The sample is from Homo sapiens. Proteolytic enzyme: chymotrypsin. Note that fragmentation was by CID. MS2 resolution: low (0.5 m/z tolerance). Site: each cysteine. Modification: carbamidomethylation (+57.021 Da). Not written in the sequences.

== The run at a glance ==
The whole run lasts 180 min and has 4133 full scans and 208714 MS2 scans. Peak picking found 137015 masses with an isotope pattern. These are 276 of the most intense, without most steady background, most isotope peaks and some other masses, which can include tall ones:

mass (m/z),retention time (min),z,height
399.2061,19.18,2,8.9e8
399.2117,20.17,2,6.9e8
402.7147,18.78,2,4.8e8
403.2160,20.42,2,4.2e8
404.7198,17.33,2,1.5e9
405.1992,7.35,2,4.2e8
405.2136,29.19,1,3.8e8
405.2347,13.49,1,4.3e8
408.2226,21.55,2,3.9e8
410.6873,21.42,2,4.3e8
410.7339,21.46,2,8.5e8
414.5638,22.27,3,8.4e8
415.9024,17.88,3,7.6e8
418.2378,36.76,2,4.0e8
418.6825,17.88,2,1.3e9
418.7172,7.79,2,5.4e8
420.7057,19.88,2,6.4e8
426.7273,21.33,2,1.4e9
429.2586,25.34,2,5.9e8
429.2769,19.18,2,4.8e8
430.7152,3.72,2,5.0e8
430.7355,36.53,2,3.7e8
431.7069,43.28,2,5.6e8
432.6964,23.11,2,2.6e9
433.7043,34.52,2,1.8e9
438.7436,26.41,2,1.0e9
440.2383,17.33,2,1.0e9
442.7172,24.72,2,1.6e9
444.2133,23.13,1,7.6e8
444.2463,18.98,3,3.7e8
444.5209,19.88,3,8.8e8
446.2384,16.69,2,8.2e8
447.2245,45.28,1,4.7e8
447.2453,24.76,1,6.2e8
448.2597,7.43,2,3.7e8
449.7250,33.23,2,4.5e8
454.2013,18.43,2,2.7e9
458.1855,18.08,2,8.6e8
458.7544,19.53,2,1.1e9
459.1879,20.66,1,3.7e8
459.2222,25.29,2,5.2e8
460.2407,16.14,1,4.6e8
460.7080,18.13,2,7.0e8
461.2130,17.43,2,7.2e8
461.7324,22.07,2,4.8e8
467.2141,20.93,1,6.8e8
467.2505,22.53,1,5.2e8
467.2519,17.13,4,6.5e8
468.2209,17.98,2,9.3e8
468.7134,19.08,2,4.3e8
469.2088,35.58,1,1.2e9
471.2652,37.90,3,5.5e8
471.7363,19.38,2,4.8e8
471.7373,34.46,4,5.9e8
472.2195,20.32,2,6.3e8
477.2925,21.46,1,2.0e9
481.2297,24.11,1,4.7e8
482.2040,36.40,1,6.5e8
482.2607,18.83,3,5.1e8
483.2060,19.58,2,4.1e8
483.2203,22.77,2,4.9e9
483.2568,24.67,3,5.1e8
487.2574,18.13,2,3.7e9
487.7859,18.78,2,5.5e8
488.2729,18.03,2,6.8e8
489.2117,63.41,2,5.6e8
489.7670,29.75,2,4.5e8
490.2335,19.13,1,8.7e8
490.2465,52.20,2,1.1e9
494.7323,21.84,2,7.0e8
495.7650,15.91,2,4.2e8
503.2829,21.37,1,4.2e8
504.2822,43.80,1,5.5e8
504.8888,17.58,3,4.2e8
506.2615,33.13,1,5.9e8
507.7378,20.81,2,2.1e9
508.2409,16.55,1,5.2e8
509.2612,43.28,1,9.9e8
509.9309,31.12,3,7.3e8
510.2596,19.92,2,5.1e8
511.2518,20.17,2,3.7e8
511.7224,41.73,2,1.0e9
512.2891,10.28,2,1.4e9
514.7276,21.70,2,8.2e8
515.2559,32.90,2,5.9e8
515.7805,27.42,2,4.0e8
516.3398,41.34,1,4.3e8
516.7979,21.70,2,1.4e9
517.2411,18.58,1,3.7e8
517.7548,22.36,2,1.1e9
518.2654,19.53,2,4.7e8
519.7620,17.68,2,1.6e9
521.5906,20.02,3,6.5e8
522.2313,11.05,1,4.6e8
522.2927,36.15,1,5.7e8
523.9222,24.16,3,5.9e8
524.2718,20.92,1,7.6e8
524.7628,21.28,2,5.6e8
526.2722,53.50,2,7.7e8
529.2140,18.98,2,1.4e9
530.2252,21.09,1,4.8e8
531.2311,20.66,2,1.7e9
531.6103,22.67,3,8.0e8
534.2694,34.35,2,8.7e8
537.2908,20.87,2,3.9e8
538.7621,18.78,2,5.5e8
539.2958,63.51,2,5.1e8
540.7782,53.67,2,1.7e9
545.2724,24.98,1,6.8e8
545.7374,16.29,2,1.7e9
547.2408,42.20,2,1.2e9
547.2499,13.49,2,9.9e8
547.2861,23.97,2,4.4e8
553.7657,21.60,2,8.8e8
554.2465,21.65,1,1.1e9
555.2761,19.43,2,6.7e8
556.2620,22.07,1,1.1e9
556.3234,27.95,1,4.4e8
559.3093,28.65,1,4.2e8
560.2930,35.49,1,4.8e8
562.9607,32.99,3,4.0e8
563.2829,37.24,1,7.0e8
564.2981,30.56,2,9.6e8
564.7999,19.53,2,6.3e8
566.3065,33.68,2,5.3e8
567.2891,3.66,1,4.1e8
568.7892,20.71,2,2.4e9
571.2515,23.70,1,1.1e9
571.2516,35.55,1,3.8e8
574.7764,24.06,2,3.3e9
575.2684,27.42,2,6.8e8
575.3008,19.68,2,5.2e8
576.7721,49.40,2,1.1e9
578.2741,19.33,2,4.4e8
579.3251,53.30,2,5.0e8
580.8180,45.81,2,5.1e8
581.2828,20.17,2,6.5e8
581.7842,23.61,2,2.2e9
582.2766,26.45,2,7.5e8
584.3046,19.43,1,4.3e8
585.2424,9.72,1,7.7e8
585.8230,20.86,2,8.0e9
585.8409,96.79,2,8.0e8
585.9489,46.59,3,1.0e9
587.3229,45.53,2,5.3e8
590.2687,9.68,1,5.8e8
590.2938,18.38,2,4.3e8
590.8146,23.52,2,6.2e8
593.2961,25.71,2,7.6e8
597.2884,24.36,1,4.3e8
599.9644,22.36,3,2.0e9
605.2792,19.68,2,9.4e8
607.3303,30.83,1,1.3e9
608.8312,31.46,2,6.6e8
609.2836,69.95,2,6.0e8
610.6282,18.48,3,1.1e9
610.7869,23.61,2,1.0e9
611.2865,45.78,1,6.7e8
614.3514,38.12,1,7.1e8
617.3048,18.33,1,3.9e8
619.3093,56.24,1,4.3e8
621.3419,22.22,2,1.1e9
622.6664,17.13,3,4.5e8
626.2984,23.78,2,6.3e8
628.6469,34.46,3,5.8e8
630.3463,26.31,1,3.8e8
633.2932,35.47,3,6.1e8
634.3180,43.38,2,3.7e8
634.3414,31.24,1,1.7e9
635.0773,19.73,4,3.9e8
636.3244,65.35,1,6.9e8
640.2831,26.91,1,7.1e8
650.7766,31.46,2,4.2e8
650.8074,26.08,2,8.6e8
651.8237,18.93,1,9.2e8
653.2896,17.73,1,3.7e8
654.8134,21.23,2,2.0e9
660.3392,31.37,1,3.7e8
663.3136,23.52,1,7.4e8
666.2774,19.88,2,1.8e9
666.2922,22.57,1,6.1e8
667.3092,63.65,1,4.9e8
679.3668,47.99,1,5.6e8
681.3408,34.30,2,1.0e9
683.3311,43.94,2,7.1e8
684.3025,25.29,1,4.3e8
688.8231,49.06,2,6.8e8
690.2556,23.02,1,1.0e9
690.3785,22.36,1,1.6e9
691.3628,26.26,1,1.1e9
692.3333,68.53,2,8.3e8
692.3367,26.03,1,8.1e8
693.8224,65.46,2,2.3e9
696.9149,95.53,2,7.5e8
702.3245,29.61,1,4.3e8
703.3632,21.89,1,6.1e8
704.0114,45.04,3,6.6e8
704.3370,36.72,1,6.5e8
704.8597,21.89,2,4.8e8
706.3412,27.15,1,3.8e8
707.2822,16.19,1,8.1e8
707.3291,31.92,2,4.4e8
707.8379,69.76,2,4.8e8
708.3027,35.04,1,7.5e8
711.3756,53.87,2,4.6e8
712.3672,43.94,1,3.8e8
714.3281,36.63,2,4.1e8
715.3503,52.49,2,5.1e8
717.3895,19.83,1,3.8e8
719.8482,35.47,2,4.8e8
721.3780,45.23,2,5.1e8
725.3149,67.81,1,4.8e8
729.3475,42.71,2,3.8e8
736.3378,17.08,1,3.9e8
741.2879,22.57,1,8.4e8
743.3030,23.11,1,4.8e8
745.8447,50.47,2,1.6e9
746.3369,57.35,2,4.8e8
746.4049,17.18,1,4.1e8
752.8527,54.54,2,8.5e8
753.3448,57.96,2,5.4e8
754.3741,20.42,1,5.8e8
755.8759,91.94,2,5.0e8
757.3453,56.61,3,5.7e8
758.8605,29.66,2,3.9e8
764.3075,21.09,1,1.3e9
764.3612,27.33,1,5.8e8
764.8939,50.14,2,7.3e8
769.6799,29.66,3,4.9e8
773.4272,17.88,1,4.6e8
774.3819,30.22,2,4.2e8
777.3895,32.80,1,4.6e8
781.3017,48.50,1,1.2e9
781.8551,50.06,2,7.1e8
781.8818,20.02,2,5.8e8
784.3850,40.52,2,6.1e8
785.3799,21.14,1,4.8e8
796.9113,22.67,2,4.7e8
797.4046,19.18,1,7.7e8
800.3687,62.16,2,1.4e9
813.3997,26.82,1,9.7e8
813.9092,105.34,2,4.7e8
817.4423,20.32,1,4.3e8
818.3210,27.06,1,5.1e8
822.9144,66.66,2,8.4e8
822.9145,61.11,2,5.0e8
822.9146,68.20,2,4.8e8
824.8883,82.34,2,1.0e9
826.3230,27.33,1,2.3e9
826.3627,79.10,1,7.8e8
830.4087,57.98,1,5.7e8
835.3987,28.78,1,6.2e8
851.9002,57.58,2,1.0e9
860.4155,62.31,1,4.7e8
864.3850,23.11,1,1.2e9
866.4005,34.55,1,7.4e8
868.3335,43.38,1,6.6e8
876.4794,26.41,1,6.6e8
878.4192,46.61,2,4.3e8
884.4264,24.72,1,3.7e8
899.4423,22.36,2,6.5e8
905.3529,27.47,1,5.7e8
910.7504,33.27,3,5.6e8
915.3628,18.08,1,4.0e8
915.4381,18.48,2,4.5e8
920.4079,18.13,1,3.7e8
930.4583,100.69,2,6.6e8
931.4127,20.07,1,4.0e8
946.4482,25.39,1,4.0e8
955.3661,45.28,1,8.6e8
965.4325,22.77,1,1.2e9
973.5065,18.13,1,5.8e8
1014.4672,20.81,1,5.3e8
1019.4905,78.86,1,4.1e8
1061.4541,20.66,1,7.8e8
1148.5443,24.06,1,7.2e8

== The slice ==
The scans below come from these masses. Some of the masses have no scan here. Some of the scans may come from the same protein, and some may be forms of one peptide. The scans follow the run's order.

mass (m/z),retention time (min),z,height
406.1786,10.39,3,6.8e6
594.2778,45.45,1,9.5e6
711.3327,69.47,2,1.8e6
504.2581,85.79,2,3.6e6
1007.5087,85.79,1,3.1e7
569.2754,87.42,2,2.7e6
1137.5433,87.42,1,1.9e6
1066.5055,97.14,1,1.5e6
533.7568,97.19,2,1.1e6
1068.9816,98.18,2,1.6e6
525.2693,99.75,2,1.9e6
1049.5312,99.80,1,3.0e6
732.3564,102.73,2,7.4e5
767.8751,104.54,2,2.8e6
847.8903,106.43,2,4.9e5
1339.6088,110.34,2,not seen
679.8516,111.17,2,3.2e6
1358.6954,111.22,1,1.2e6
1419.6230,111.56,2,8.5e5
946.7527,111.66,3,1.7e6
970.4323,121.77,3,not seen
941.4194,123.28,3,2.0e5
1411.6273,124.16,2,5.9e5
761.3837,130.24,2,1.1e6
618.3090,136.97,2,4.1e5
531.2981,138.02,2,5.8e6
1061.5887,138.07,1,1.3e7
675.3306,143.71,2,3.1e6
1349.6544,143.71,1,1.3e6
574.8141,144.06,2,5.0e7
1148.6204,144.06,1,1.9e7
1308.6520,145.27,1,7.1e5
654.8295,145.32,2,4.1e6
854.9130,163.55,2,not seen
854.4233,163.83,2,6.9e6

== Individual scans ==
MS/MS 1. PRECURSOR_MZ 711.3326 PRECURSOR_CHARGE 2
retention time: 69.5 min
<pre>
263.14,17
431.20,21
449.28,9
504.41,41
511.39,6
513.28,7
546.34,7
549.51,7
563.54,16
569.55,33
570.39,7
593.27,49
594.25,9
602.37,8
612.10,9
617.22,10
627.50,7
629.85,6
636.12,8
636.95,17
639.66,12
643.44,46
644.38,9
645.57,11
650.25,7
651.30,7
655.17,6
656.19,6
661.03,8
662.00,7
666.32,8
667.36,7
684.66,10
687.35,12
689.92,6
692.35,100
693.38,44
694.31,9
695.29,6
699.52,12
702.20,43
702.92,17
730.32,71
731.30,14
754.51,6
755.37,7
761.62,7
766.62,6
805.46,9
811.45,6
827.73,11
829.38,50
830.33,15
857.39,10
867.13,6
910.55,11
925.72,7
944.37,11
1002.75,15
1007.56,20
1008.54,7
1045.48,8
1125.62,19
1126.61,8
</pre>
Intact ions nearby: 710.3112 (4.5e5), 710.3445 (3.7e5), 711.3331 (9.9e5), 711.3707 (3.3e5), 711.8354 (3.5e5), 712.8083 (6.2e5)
Assignment: AEGCQAIVDTGTSL
ID confidence: 90%
Peak assignments: 546.34 b5, 593.27 y6, 594.25 y6 iso1, 617.22 b6, 692.35 y7, 693.38 y7 iso1, 702.20 precursor-H2O(2+), 730.32 b7, 731.30 b7 iso1, 805.46 y8, 811.45 b8-H2O, 829.38 b8, 830.33 b8 iso1, 944.37 b9, 1045.48 b10

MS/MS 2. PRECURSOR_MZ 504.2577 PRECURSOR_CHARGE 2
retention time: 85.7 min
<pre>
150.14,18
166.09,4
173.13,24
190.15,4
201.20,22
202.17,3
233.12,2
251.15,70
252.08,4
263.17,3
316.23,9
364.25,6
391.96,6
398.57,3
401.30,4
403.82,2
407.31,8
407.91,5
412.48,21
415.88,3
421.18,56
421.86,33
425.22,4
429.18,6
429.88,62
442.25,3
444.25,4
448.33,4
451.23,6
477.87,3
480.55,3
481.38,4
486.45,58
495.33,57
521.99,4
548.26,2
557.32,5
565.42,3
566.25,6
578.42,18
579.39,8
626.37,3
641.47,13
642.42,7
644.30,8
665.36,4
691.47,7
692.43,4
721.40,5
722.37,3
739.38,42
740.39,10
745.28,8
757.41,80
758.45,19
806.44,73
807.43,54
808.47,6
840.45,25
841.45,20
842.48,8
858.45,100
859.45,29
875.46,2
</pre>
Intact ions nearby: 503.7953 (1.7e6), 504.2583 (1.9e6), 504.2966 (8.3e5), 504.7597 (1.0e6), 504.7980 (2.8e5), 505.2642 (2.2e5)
Assignment: QITVDSITM
ID confidence: 99%
Peak assignments: 150.14 y1, 233.12 y2-H2O, 251.15 y2, 364.25 y3, 425.22 b4-NH3, 442.25 b4, 451.23 y4, 495.33 precursor-H2O(2+), 548.26 y5-H2O, 557.32 b5, 566.25 y5, 626.37 b6-H2O, 644.30 b6, 665.36 y6, 739.38 b7-H2O, 757.41 b7, 758.45 b7 iso1, 840.45 b8-H2O, 858.45 b8, 859.45 b8 iso1

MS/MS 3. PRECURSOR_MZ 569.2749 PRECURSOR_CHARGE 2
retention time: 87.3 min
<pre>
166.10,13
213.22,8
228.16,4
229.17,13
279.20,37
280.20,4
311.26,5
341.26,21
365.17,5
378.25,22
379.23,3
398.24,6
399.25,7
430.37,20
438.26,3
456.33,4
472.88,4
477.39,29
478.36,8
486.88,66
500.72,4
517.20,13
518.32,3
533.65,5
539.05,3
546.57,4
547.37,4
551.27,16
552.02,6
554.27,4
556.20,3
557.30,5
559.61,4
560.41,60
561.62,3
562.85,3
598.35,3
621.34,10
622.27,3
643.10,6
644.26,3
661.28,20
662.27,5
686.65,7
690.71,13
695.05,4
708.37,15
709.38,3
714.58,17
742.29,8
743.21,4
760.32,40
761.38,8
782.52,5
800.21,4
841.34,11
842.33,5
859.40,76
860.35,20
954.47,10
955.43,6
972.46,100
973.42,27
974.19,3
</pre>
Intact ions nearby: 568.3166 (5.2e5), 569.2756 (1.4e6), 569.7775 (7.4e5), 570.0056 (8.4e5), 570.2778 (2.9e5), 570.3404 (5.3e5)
Assignment: ADDQSGSVVIF
ID confidence: 99%
Peak assignments: 166.10 y1, 279.20 y2, 378.25 y3, 379.23 y3 iso1, 477.39 y4, 478.36 y4 iso1, 517.20 b5, 518.32 b5 iso1, 556.20 b6-H2O, 560.41 precursor-H2O(2+), 621.34 y6, 622.27 y6 iso1, 661.28 b7, 662.27 b7 iso1, 708.37 y7, 709.38 y7 iso1, 742.29 b8-H2O, 760.32 b8, 761.38 b8 iso1, 841.34 b9-H2O, 859.40 b9, 860.35 b9 iso1, 954.47 b10-H2O, 972.46 b10, 973.42 b10 iso1

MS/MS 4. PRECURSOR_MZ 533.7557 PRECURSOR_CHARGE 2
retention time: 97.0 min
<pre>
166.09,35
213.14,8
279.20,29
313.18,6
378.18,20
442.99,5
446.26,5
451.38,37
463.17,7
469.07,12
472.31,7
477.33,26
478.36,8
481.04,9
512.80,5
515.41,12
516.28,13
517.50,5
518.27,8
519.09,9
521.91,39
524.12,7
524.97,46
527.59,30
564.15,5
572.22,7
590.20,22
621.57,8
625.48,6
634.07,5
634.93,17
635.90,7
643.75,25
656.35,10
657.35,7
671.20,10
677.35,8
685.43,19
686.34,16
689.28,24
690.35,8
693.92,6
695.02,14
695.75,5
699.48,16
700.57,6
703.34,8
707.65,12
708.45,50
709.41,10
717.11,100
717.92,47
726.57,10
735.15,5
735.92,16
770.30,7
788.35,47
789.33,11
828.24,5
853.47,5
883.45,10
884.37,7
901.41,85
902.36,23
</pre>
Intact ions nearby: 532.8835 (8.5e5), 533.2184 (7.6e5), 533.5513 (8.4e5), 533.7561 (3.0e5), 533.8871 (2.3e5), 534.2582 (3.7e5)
Relative to scan 3, the neutral mass is about 71.04 Da lighter. Shared peaks include scan 3's y1, y2, y3, y4 and y7. Moved by the same mass: scan 3's b5 to 446.26 (b4 here), b7 to 590.20 (b6 here), b8 to 689.28 (b7 here), b9 to 788.35 (b8 here), b10 to 901.41 (b9 here).
Assignment: DDQSGSVVIF
ID confidence: 99%
Peak assignments: 166.09 y1, 213.14 b2-H2O, 279.20 y2, 378.18 y3, 446.26 b4, 477.33 y4, 478.36 y4 iso1, 524.97 precursor-H2O(2+), 572.22 b6-H2O, 590.20 b6, 671.20 b7-H2O, 689.28 b7, 708.45 y7, 709.41 y7 iso1, 770.30 b8-H2O, 788.35 b8, 789.33 b8 iso1, 883.45 b9-H2O, 901.41 b9, 902.36 b9 iso1

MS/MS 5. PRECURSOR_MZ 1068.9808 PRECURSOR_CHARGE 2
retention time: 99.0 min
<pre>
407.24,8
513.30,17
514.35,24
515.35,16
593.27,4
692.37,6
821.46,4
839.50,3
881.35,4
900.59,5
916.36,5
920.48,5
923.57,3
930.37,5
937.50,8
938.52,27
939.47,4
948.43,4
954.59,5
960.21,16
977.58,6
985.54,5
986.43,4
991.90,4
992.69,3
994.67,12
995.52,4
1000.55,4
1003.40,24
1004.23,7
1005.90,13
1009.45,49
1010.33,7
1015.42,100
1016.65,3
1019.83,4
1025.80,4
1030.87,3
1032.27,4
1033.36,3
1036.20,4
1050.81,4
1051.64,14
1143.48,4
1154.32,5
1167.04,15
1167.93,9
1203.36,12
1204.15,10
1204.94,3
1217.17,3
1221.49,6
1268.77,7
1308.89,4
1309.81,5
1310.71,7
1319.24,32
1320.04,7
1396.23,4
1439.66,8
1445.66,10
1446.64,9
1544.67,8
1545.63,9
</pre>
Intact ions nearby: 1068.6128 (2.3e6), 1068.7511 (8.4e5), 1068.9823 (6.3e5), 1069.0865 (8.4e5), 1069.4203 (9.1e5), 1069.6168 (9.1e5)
Relative to scan 1, this peptide measures about 715.30 Da heavier. The peaks in common include that scan's y6 and y7. Moved by the same mass: that scan's b7 to 1445.66 (b14 here), b8 to 1544.67 (b15 here).
Assignment: NGEAIACAEGCQAIVDTGTSL
ID confidence: 60%
Peak assignments: 593.27 y6, 692.37 y7, 916.36 b9, 1221.49 y12, 1445.66 b14, 1446.64 b14 iso1, 1544.67 b15, 1545.63 b15 iso1

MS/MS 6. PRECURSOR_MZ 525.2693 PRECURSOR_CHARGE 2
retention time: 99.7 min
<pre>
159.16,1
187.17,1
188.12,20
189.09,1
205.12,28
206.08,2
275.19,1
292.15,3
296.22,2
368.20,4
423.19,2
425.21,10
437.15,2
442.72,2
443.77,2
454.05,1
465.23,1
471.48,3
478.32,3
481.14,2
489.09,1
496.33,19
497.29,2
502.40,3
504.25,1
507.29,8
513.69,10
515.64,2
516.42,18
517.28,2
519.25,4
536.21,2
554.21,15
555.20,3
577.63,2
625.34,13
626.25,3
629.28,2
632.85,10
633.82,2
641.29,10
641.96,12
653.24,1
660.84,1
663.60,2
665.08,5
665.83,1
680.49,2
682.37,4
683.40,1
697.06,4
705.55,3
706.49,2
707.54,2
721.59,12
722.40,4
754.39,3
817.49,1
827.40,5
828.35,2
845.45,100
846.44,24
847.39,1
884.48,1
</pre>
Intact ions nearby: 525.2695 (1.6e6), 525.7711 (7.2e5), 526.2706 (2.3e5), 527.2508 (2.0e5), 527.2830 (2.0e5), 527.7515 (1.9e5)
Assignment: VPVTVEGYW
ID confidence: 99%
Peak assignments: 188.12 y1-NH3, 205.12 y1, 368.20 y2, 425.21 y3, 478.32 b5-H2O, 496.33 b5, 497.29 b5 iso1, 516.42 precursor-H2O(2+), 536.21 y4-H2O, 554.21 y4, 555.20 y4 iso1, 625.34 b6, 626.25 b6 iso1, 682.37 b7, 683.40 b7 iso1, 754.39 y6, 827.40 b8-H2O, 828.35 b8-H2O iso1, 845.45 b8, 846.44 b8 iso1

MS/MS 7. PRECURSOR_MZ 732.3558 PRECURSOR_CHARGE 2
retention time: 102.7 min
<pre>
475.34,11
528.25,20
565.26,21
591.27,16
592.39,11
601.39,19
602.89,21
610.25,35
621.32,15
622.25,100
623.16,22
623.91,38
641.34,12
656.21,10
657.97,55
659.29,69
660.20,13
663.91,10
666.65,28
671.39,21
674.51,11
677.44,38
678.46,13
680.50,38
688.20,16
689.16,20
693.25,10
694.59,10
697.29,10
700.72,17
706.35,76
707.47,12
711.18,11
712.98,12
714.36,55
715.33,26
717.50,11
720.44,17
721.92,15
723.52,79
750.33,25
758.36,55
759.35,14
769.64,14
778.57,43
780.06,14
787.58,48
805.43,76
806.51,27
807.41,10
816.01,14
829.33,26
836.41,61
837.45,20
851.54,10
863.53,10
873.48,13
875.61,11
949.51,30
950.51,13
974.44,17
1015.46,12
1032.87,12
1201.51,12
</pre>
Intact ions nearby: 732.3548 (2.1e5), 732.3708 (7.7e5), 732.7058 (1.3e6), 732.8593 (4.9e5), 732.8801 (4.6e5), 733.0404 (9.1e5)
Assignment: EGCQAIVDTGTSLL
ID confidence: 90%
Peak assignments: 475.34 b4, 528.25 b5-H2O, 591.27 y6, 641.34 b6-H2O, 659.29 b6, 660.20 b6 iso1, 706.35 y7, 707.47 y7 iso1, 723.52 precursor-H2O(2+), 758.36 b7, 759.35 b7 iso1, 805.43 y8, 806.51 y8 iso1, 873.48 b8, 974.44 b9, 1201.51 b12-H2O

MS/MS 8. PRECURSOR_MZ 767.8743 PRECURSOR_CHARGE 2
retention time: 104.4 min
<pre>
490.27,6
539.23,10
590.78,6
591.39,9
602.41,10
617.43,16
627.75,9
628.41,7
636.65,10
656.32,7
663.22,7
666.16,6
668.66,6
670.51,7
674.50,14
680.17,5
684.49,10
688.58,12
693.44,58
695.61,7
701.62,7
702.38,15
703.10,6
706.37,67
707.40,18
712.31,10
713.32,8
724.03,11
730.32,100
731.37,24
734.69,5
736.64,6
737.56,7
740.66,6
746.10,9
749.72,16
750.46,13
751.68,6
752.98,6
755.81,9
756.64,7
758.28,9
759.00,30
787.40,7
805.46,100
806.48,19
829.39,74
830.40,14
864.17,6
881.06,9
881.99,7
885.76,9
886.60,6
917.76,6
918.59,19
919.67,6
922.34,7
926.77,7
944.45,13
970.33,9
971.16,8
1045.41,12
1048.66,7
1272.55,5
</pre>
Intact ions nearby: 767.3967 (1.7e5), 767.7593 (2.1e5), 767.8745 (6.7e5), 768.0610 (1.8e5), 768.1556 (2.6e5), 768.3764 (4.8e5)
Relative to scan 7, the neutral mass is about 71.04 Da heavier. Recurring here: scan 7's y6, y7 and y8. Moved by the same mass: scan 7's b6 to 730.32 (b7 here), b7 to 829.39 (b8 here), b8 to 944.45 (b9 here), b9 to 1045.41 (b10 here).
Assignment: AEGCQAIVDTGTSLL
ID confidence: 90%
Peak assignments: 490.27 y5, 591.39 y6, 702.38 a7, 706.37 y7, 707.40 y7 iso1, 712.31 b7-H2O, 730.32 b7, 731.37 b7 iso1, 759.00 precursor-H2O(2+), 787.40 y8-H2O, 805.46 y8, 806.48 y8 iso1, 829.39 b8, 830.40 b8 iso1, 918.59 y9, 919.67 y9 iso1, 944.45 b9, 1045.41 b10, 1272.55 b13-H2O

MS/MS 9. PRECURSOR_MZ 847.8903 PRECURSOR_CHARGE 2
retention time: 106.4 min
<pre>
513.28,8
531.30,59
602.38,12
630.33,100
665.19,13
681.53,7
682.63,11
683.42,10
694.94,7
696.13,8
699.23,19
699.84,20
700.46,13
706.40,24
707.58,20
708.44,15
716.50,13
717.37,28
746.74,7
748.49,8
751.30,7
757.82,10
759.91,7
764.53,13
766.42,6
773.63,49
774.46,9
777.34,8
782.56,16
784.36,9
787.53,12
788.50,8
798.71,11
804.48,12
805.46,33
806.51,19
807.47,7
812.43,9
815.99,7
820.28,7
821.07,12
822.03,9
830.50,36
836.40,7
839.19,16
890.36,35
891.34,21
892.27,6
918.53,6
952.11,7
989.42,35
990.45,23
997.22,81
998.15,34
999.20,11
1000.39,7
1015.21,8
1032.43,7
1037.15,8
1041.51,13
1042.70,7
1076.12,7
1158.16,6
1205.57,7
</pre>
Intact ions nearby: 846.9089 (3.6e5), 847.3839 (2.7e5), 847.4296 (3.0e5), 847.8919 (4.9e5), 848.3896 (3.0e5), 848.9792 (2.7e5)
Relative to scan 8, the neutral mass is about 160.03 Da heavier. The peaks in common include scan 8's y7, y8 and y9. Moved by the same mass: that scan's b7 to 890.36 (b8 here), b10 to 1205.57 (b11 here).
Assignment: CAEGCQAIVDTGTSLL
ID confidence: 75%
Peak assignments: 706.40 y7, 777.34 b7, 805.46 y8, 806.51 y8 iso1, 839.19 precursor-H2O(2+), 890.36 b8, 891.34 b8 iso1, 918.53 y9, 989.42 b9 or y10, 1205.57 b11

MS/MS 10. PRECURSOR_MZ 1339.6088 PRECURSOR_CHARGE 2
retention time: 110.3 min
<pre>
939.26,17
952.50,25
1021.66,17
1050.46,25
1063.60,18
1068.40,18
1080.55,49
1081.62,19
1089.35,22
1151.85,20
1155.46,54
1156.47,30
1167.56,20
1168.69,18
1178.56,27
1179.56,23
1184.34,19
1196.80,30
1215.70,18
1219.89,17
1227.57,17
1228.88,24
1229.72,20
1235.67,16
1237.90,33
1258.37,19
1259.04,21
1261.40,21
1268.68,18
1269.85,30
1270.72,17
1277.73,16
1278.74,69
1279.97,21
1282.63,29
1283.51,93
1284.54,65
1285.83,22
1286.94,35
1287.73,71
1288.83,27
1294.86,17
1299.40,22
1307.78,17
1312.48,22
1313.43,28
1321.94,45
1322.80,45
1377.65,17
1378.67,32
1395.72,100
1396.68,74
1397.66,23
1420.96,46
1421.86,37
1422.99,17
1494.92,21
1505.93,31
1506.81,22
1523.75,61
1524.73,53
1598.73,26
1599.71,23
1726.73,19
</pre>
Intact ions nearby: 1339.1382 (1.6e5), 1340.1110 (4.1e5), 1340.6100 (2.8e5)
Assignment: TGPTSPIANIQSDIGASENSDGDM(+15.99)VVS
ID confidence: 90%
Peak assignments: 939.26 y9, 952.50 b10, 1050.46 y10-H2O, 1063.60 b11-NH3, 1068.40 y10, 1080.55 b11, 1081.62 b11 iso1, 1155.46 y11, 1156.47 y11 iso1, 1167.56 b12, 1168.69 b12 iso1, 1282.63 b13, 1283.51 y13, 1284.54 y13 iso1, 1377.65 b14-H2O, 1395.72 b14, 1523.75 b16, 1524.73 b16 iso1, 1598.73 y16, 1599.71 y16 iso1, 1726.73 y17

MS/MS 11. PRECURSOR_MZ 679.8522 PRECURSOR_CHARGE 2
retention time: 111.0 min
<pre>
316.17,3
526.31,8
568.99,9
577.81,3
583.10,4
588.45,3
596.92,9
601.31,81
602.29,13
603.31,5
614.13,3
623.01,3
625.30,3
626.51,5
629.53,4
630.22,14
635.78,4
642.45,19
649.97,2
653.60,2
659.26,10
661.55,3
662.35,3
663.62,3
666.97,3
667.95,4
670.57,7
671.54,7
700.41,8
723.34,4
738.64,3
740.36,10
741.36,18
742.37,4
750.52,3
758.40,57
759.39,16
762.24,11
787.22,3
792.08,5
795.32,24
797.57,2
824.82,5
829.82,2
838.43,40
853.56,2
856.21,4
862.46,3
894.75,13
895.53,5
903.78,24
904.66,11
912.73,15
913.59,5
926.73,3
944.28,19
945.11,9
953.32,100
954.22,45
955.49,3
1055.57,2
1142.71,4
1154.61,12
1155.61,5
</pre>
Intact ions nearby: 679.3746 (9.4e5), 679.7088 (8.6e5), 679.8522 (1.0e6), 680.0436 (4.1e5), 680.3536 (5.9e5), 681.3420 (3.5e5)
Assignment: TGSLNWVPVTVEG
ID confidence: 90%
Peak assignments: 601.31 y6, 602.29 y6 iso1, 659.26 b6, 700.41 y7, 740.36 b7-H2O, 741.36 b7-NH3, 742.37 b7-NH3 iso1, 758.40 b7, 759.39 b7 iso1, 838.43 b8-NH3, 1055.57 b10, 1154.61 b11, 1155.61 b11 iso1

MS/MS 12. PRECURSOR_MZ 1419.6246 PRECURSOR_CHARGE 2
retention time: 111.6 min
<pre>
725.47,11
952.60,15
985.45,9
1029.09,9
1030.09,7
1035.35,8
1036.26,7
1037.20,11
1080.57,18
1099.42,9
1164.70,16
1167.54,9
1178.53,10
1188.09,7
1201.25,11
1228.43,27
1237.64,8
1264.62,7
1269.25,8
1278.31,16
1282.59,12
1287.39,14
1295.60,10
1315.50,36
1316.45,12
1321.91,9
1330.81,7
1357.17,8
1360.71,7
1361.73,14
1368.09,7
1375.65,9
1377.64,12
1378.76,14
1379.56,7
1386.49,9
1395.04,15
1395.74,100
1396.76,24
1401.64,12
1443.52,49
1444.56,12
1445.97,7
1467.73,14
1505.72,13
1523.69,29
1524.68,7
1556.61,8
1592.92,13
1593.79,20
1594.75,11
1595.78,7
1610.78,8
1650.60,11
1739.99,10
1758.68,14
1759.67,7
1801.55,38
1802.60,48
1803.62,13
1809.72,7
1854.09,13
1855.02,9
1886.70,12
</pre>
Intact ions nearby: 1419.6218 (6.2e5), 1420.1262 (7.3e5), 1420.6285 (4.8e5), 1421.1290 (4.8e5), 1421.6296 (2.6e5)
Against scan 10, this peptide measures about 160.03 Da heavier. Shared peaks include scan 10's b10, b11, b12, b13, b14 and b16. Shifted by that mass: scan 10's y9 to 1099.42 (y10 here), y10 to 1228.43 (y11 here), y11 to 1315.50 (y12 here), y13 to 1443.52 (y14 here), y16 to 1758.68 (y17 here).
Assignment: TGPTSPIANIQSDIGASENSDGDM(+15.99)VVSC
ID confidence: 90%
Peak assignments: 725.47 b8, 952.60 b10, 985.45 y9, 1080.57 b11, 1099.42 y10, 1167.54 b12, 1228.43 y11, 1264.62 b13-H2O, 1282.59 b13, 1315.50 y12, 1316.45 y12 iso1, 1377.64 b14-H2O, 1378.76 b14-NH3, 1379.56 b14-NH3 iso1, 1386.49 y13, 1395.74 b14, 1396.76 b14 iso1, 1443.52 y14, 1444.56 y14 iso1, 1505.72 b16-H2O, 1523.69 b16, 1524.68 b16 iso1, 1556.61 y15, 1593.79 b17-NH3, 1594.75 b17-NH3 iso1, 1610.78 b17, 1739.99 b18, 1758.68 y17, 1759.67 y17 iso1, 1886.70 y18

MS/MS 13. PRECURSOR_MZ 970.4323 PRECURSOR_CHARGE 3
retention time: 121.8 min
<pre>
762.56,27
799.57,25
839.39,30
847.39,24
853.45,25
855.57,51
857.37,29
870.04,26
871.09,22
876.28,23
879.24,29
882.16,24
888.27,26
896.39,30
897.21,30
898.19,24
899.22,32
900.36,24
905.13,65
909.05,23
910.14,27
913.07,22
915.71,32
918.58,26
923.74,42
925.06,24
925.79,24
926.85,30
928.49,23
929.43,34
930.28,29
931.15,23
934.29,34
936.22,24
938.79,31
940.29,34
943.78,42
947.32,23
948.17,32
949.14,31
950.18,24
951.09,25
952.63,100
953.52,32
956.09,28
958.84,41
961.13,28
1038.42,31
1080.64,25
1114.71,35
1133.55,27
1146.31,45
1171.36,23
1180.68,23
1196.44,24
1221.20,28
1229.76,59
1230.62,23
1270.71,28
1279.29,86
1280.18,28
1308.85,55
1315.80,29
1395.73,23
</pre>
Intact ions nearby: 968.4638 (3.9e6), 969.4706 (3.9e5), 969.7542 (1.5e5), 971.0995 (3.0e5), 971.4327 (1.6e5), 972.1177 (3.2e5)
Compared with scan 12, this peptide measures about 71.04 Da heavier. Recurring here: that scan's b10, b11 and b14.
Assignment: TGPTSPIANIQSDIGASENSDGDMVVSCS
ID confidence: 60%
Peak assignments: 762.56 b16(2+), 839.39 b9, 918.58 b19-H2O(2+), 952.63 b10, 953.52 b10 iso1, 1080.64 b11, 1114.71 b23(2+), 1229.76 b25(2+), 1279.29 b26(2+), 1395.73 b14

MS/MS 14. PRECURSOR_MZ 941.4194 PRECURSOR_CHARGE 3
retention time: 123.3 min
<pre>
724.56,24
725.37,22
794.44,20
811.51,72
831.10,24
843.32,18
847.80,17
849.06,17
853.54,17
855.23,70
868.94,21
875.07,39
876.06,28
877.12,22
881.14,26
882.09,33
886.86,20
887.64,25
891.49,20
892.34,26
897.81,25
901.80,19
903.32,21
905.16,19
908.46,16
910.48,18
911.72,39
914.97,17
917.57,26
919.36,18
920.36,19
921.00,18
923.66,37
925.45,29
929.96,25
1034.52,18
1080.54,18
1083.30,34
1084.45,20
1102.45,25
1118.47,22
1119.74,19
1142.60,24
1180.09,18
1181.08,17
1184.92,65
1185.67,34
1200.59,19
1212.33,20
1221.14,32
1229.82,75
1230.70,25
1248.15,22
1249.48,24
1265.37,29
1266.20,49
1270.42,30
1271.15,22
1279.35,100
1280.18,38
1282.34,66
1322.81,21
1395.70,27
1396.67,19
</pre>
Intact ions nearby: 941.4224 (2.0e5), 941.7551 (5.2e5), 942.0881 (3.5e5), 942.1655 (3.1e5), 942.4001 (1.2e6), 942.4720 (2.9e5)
Against scan 12, this peptide measures about 16.00 Da lighter. Recurring here: scan 12's b11 and b14. Shifted by that mass: scan 12's y10 to 1083.30, y11 to 1212.33.
Assignment: TGPTSPIANIQSDIGASENSDGDMVVSC
ID confidence: 90%
Peak assignments: 882.09 y8, 1080.54 b11, 1083.30 y10, 1084.45 y10 iso1, 1180.09 b24(2+), 1212.33 y11, 1229.82 b25(2+), 1279.35 b26(2+), 1282.34 b13 or y12-NH3, 1322.81 b27(2+), 1395.70 b14, 1396.67 b14 iso1

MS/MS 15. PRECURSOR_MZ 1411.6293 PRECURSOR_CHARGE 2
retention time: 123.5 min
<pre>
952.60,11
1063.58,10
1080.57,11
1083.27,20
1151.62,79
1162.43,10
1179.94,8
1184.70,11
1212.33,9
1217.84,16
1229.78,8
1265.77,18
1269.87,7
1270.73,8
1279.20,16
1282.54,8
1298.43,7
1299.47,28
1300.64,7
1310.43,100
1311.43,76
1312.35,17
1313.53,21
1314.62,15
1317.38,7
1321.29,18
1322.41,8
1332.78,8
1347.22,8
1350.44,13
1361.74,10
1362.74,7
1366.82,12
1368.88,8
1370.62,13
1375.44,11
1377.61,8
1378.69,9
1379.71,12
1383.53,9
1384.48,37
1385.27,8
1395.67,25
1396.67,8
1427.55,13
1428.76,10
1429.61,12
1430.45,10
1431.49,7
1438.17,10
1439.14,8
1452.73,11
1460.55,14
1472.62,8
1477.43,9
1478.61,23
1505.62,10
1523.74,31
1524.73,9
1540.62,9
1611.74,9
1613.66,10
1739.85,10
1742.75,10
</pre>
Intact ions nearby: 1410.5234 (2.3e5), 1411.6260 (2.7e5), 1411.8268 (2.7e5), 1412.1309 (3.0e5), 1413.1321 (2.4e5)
Same neutral mass as scan 14, at another charge and at about the same time. The peaks in common include that scan's b11, b14, y10 and y11.
Assignment: TGPTSPIANIQSDIGASENSDGDMVVSC
ID confidence: 90%
Peak assignments: 952.60 b10, 1063.58 b11-NH3, 1080.57 b11, 1083.27 y10, 1212.33 y11, 1299.47 y12, 1300.64 y12 iso1, 1370.62 y13, 1377.61 b14-H2O, 1378.69 b14-NH3, 1395.67 b14, 1396.67 b14 iso1, 1427.55 y14, 1452.73 b15, 1523.74 b16, 1524.73 b16 iso1, 1540.62 y15, 1739.85 b18, 1742.75 y17

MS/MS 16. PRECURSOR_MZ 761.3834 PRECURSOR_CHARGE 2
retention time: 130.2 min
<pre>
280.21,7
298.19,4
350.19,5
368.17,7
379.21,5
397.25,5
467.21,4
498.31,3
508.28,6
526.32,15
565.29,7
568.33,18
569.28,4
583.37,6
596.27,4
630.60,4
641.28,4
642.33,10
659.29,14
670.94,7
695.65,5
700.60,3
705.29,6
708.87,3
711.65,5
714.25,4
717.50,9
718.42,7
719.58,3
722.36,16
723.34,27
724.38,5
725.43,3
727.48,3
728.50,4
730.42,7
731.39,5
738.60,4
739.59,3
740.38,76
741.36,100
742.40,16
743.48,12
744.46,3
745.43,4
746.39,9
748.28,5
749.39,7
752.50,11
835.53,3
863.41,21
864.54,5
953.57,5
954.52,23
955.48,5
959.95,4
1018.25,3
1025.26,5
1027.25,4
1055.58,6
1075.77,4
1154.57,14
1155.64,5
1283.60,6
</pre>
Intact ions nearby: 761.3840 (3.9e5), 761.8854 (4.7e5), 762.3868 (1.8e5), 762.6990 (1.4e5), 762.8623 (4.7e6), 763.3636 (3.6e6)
Compared with scan 11, the neutral mass is about 163.06 Da heavier. Shared peaks include scan 11's b6, b10 and b11. Moved by the same mass: scan 11's y7 to 863.41 (y8 here).
Assignment: TGSLNWVPVTVEGY
ID confidence: 90%
Peak assignments: 350.19 y3-H2O, 368.17 y3, 467.21 y4, 568.33 y5, 569.28 y5 iso1, 641.28 b6-H2O, 642.33 b6-NH3, 659.29 b6, 730.42 a7, 740.38 b7-H2O, 741.36 b7-NH3, 742.40 b7-NH3 iso1, 746.39 y7-H2O, 752.50 precursor-H2O(2+), 863.41 y8, 864.54 y8 iso1, 954.52 b9, 955.48 b9 iso1, 1055.58 b10, 1154.57 b11, 1155.64 b11 iso1, 1283.60 b12

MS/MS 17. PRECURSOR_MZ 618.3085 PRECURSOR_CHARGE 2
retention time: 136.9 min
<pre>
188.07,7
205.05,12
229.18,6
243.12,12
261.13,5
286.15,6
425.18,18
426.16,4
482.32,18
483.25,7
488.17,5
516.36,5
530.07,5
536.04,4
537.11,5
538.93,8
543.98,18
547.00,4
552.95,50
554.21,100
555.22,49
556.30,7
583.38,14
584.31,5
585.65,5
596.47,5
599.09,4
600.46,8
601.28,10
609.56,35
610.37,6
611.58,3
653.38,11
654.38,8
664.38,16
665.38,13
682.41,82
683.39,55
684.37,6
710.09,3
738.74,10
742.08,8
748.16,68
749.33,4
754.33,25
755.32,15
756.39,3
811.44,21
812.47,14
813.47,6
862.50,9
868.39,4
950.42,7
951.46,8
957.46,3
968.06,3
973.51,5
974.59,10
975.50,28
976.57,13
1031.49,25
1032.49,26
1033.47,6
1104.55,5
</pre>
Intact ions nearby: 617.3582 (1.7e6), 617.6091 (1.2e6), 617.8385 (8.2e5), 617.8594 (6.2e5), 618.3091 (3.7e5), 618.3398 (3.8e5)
Compared with scan 6, this peptide measures about 186.08 Da heavier. Shared peaks include scan 6's y1, y3, y4 and y6. Shifted by that mass: that scan's b5 to 682.41 (b6 here), b6 to 811.44 (b7 here), b7 to 868.39 (b8 here), b8 to 1031.49 (b9 here).
Assignment: WVPVTVEGYW
ID confidence: 99%
Peak assignments: 188.07 y1-NH3, 205.05 y1, 286.15 b2, 425.18 y3, 426.16 y3 iso1, 482.32 b4, 483.25 b4 iso1, 554.21 y4, 555.22 y4 iso1, 583.38 b5, 584.31 b5 iso1, 609.56 precursor-H2O(2+), 653.38 y5, 664.38 b6-H2O, 682.41 b6, 754.33 y6, 755.32 y6 iso1, 811.44 b7, 868.39 b8, 950.42 y8, 1031.49 b9

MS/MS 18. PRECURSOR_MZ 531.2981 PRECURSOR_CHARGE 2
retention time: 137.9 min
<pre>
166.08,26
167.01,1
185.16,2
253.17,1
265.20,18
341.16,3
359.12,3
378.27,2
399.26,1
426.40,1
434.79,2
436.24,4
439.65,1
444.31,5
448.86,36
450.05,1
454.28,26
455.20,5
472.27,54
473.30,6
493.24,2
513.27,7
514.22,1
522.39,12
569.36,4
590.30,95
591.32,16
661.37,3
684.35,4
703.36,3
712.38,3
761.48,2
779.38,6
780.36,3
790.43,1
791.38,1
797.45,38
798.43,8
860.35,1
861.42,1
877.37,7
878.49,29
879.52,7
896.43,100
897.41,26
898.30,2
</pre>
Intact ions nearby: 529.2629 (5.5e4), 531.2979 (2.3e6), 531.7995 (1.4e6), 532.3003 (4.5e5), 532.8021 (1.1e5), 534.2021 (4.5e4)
Assignment: AISSLPDIVF
ID confidence: 99%
Peak assignments: 166.08 y1, 185.16 b2, 265.20 y2, 341.16 b4-H2O, 359.12 b4, 378.27 y3, 444.31 a5, 454.28 b5-H2O, 455.20 b5-H2O iso1, 472.27 b5, 473.30 b5 iso1, 493.24 y4, 522.39 precursor-H2O(2+), 569.36 b6, 590.30 y5, 591.32 y5 iso1, 684.35 b7, 703.36 y6, 779.38 b8-H2O, 780.36 b8-H2O iso1, 797.45 b8, 798.43 b8 iso1, 877.37 y8, 878.49 b9-H2O, 896.43 b9, 897.41 b9 iso1

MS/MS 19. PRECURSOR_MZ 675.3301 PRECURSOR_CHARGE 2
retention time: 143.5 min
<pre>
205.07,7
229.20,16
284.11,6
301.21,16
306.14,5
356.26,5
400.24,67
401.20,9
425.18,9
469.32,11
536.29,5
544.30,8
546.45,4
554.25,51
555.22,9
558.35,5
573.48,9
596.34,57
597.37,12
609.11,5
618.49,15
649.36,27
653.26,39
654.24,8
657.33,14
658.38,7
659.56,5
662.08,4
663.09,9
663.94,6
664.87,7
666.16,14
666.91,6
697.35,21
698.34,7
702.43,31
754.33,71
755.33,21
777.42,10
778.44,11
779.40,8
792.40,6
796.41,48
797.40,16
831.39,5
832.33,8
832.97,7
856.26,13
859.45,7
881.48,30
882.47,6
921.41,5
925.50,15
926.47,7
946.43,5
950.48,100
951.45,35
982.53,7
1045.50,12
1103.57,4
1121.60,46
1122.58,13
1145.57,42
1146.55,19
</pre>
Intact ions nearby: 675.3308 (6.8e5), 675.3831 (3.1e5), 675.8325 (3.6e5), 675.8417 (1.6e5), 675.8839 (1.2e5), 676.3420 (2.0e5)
Compared with scan 17, this peptide measures about 114.04 Da heavier. Recurring here: scan 17's y1, y3, y4, y5, y6 and y8. Moved by the same mass: that scan's b2 to 400.24 (b3 here), b4 to 596.34 (b5 here), b5 to 697.35 (b6 here), b6 to 796.41 (b7 here), b7 to 925.50 (b8 here).
Assignment: NWVPVTVEGYW
ID confidence: 99%
Peak assignments: 205.07 y1, 284.11 b2-NH3, 301.21 b2, 400.24 b3, 401.20 b3 iso1, 425.18 y3, 469.32 a4, 536.29 y4-H2O, 554.25 y4, 555.22 y4 iso1, 596.34 b5, 597.37 b5 iso1, 653.26 y5, 654.24 y5 iso1, 666.16 precursor-H2O(2+), 697.35 b6, 698.34 b6 iso1, 754.33 y6, 755.33 y6 iso1, 778.44 b7-H2O, 796.41 b7, 797.40 b7 iso1, 925.50 b8, 926.47 b8 iso1, 950.48 y8, 951.45 y8 iso1, 982.53 b9, 1145.57 b10, 1146.55 b10 iso1

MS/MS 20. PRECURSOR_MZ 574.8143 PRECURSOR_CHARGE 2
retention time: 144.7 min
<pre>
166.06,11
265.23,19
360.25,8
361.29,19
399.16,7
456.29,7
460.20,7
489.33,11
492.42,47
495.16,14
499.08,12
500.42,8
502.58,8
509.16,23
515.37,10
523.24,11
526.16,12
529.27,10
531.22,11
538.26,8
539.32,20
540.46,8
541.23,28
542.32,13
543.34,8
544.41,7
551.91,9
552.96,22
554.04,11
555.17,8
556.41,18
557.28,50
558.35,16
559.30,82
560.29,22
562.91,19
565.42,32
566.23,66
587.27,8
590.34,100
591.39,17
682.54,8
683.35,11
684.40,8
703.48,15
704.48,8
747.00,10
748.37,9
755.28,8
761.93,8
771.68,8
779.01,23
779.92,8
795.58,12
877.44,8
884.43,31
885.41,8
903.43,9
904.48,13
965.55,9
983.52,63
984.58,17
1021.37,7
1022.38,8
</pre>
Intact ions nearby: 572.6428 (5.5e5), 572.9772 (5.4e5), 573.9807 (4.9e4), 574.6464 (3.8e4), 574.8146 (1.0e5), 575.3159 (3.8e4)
Relative to scan 18, this peptide measures about 87.03 Da heavier. The peaks in common include scan 18's y1, y2, y5, y6 and y8. Moved by the same mass: that scan's b5 to 559.30 (b6 here), b8 to 884.43 (b9 here), b9 to 983.52 (b10 here).
Assignment: SAISSLPDIVF
ID confidence: 99%
Peak assignments: 166.06 y1, 265.23 y2, 360.25 y3-H2O, 541.23 b6-H2O, 542.32 b6-H2O iso1, 559.30 b6, 560.29 b6 iso1, 566.23 precursor-H2O(2+), 590.34 y5, 591.39 y5 iso1, 703.48 y6, 704.48 y6 iso1, 877.44 y8, 884.43 b9, 885.41 b9 iso1, 965.55 b10-H2O, 983.52 b10, 984.58 b10 iso1

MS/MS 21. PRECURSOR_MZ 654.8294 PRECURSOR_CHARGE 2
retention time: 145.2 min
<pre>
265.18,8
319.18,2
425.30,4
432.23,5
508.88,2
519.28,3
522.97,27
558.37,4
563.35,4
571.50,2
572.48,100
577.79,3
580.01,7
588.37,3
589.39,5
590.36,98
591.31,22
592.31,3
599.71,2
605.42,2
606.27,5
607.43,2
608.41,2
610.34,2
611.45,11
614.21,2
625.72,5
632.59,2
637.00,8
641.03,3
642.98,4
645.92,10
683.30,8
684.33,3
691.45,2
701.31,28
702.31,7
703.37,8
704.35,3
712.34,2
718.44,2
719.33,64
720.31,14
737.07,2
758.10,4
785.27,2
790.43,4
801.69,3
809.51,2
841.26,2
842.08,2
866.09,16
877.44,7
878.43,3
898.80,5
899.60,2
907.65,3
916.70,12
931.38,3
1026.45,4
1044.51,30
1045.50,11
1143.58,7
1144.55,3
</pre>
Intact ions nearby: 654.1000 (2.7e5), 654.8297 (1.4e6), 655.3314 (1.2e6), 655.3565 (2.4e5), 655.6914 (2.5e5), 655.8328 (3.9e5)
Compared with scan 20, this peptide measures about 160.03 Da heavier. Shared peaks include that scan's y2, y5, y6 and y8. Moved by the same mass: scan 20's b6 to 719.33 (b7 here), b9 to 1044.51 (b10 here), b10 to 1143.58 (b11 here).
Assignment: CSAISSLPDIVF
ID confidence: 99%
Peak assignments: 265.18 y2, 432.23 b4, 519.28 b5, 588.37 b6-H2O, 590.36 y5, 591.31 y5 iso1, 606.27 b6, 607.43 b6 iso1, 645.92 precursor-H2O(2+), 701.31 b7-H2O, 702.31 b7-H2O iso1, 703.37 y6, 704.35 y6 iso1, 719.33 b7, 720.31 b7 iso1, 790.43 y7, 877.44 y8, 878.43 y8 iso1, 931.38 b9, 1026.45 b10-H2O, 1044.51 b10, 1045.50 b10 iso1, 1143.58 b11, 1144.55 b11 iso1

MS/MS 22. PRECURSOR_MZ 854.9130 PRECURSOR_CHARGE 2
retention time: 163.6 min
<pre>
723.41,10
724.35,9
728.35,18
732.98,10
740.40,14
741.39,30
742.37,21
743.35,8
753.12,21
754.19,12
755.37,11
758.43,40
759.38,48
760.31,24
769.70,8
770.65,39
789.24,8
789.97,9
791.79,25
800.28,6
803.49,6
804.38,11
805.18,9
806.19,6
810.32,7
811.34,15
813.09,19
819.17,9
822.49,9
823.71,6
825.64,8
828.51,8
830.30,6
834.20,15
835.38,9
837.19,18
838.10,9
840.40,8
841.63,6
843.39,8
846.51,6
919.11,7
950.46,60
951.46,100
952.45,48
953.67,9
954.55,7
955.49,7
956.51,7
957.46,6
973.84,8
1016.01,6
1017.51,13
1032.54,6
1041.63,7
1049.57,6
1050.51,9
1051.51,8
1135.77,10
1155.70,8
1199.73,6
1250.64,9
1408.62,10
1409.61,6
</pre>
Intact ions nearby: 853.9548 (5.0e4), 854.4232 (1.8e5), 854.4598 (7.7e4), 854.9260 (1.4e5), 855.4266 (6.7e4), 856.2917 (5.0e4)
Against scan 19, the neutral mass is about 359.17 Da heavier. The peaks in common include scan 19's y8. Moved by the same mass: that scan's b3 to 759.38 (b7 here), b5 to 955.49 (b9 here), b7 to 1155.70 (b11 here).
Assignment: TGSLN(+0.98)WVPVTVEGYW
ID confidence: 65%
Peak assignments: 741.39 b7-H2O, 759.38 b7, 760.31 b7 iso1, 828.51 a8, 950.46 y8, 955.49 b9, 1049.57 y9, 1155.70 b11

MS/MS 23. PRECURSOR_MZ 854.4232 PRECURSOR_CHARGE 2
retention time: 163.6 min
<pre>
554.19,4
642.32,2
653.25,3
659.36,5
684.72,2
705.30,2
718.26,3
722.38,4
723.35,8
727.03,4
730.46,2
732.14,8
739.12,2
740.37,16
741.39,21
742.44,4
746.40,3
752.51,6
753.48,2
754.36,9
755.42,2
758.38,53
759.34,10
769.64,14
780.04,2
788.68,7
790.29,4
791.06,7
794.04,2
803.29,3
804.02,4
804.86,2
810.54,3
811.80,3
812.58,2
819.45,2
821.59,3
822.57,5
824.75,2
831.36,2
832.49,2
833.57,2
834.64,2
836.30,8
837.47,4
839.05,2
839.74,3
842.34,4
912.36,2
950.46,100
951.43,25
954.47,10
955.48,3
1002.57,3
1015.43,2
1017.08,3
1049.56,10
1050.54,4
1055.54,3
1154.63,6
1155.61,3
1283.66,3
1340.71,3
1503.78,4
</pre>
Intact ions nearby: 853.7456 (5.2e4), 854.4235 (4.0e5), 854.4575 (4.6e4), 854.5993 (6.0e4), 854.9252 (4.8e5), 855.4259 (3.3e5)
Against scan 16, the neutral mass is about 186.08 Da heavier. Recurring here: scan 16's b6, b9, b10, b11 and b12. Shifted by that mass: scan 16's y3 to 554.19 (y4 here), y4 to 653.25 (y5 here), y5 to 754.36 (y6 here), y8 to 1049.56 (y9 here).
Assignment: TGSLNWVPVTVEGYW
ID confidence: 99%
Peak assignments: 554.19 y4, 642.32 b6-NH3, 653.25 y5, 659.36 b6, 740.37 b7-H2O, 741.39 b7-NH3, 742.44 b7-NH3 iso1, 754.36 y6, 755.42 y6 iso1, 758.38 b7, 759.34 b7 iso1, 950.46 y8, 951.43 y8 iso1, 954.47 b9, 955.48 b9 iso1, 1049.56 y9, 1050.54 y9 iso1, 1055.54 b10, 1154.63 b11, 1155.61 b11 iso1, 1283.66 b12, 1340.71 b13, 1503.78 b14

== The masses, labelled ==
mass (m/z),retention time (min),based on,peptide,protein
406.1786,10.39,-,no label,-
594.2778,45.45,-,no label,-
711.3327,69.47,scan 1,AEGCQAIVDTGTSL,PGA4 (or a close relative)
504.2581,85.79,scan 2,QITVDSITM,PGA4 (or a close relative)
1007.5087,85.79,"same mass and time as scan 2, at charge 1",QITVDSITM,PGA4 (or a close relative)
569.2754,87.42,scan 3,ADDQSGSVVIF,PGA4 (or a close relative)
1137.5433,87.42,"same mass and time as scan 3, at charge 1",ADDQSGSVVIF,PGA4 (or a close relative)
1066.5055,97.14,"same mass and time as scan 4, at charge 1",DDQSGSVVIF,PGA4 (or a close relative)
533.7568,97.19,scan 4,DDQSGSVVIF,PGA4 (or a close relative)
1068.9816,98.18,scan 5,NGEAIACAEGCQAIVDTGTSL (uncertain),"PGA4 (or a close relative), if the peptide is right"
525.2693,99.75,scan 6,VPVTVEGYW,PGA4 (or a close relative)
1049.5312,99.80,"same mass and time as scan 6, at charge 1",VPVTVEGYW,PGA4 (or a close relative)
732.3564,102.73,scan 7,EGCQAIVDTGTSLL,PGA4 (or a close relative)
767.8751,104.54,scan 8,AEGCQAIVDTGTSLL,PGA4 (or a close relative)
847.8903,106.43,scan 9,CAEGCQAIVDTGTSLL (uncertain),"PGA4 (or a close relative), if the peptide is right"
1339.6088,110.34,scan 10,TGPTSPIANIQSDIGASENSDGDM(+15.99)VVS,PGA4 (or a close relative)
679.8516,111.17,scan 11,TGSLNWVPVTVEG,PGA4 (or a close relative)
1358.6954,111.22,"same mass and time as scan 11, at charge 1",TGSLNWVPVTVEG,PGA4 (or a close relative)
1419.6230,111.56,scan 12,TGPTSPIANIQSDIGASENSDGDM(+15.99)VVSC,PGA4 (or a close relative)
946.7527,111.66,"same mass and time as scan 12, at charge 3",TGPTSPIANIQSDIGASENSDGDM(+15.99)VVSC,PGA4 (or a close relative)
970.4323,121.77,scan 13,TGPTSPIANIQSDIGASENSDGDMVVSCS (uncertain),"PGA4 (or a close relative), if the peptide is right"
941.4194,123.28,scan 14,TGPTSPIANIQSDIGASENSDGDMVVSC,PGA4 (or a close relative)
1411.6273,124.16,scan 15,TGPTSPIANIQSDIGASENSDGDMVVSC,PGA4 (or a close relative)
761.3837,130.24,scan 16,TGSLNWVPVTVEGY,PGA4 (or a close relative)
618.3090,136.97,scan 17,WVPVTVEGYW,PGA4 (or a close relative)
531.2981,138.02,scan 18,AISSLPDIVF,PGA4 (or a close relative)
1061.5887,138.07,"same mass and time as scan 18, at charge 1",AISSLPDIVF,PGA4 (or a close relative)
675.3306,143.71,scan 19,NWVPVTVEGYW,PGA4 (or a close relative)
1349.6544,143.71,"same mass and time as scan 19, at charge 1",NWVPVTVEGYW,PGA4 (or a close relative)
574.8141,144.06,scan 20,SAISSLPDIVF,PGA4 (or a close relative)
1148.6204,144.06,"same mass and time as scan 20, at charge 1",SAISSLPDIVF,PGA4 (or a close relative)
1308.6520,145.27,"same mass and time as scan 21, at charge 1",CSAISSLPDIVF,PGA4 (or a close relative)
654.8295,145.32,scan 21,CSAISSLPDIVF,PGA4 (or a close relative)
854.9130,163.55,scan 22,TGSLN(+0.98)WVPVTVEGYW (uncertain),"PGA4 (or a close relative), if the peptide is right"
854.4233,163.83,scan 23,TGSLNWVPVTVEGYW,PGA4 (or a close relative)

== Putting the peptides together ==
- Scans 1, 2, 3, 4, 6, 7, 8, 10, 11, 12, 14, 15, 16, 17, 18, 19, 20, 21 and 23: 17 peptides of Pepsin A-4 (PGA4, P0DJD7). These scans cover residues 219-229, 238-261 and 269-322 of its 388 residues. Each could also come from a close relative. Scans 5, 9, 13 and 22 may belong here too.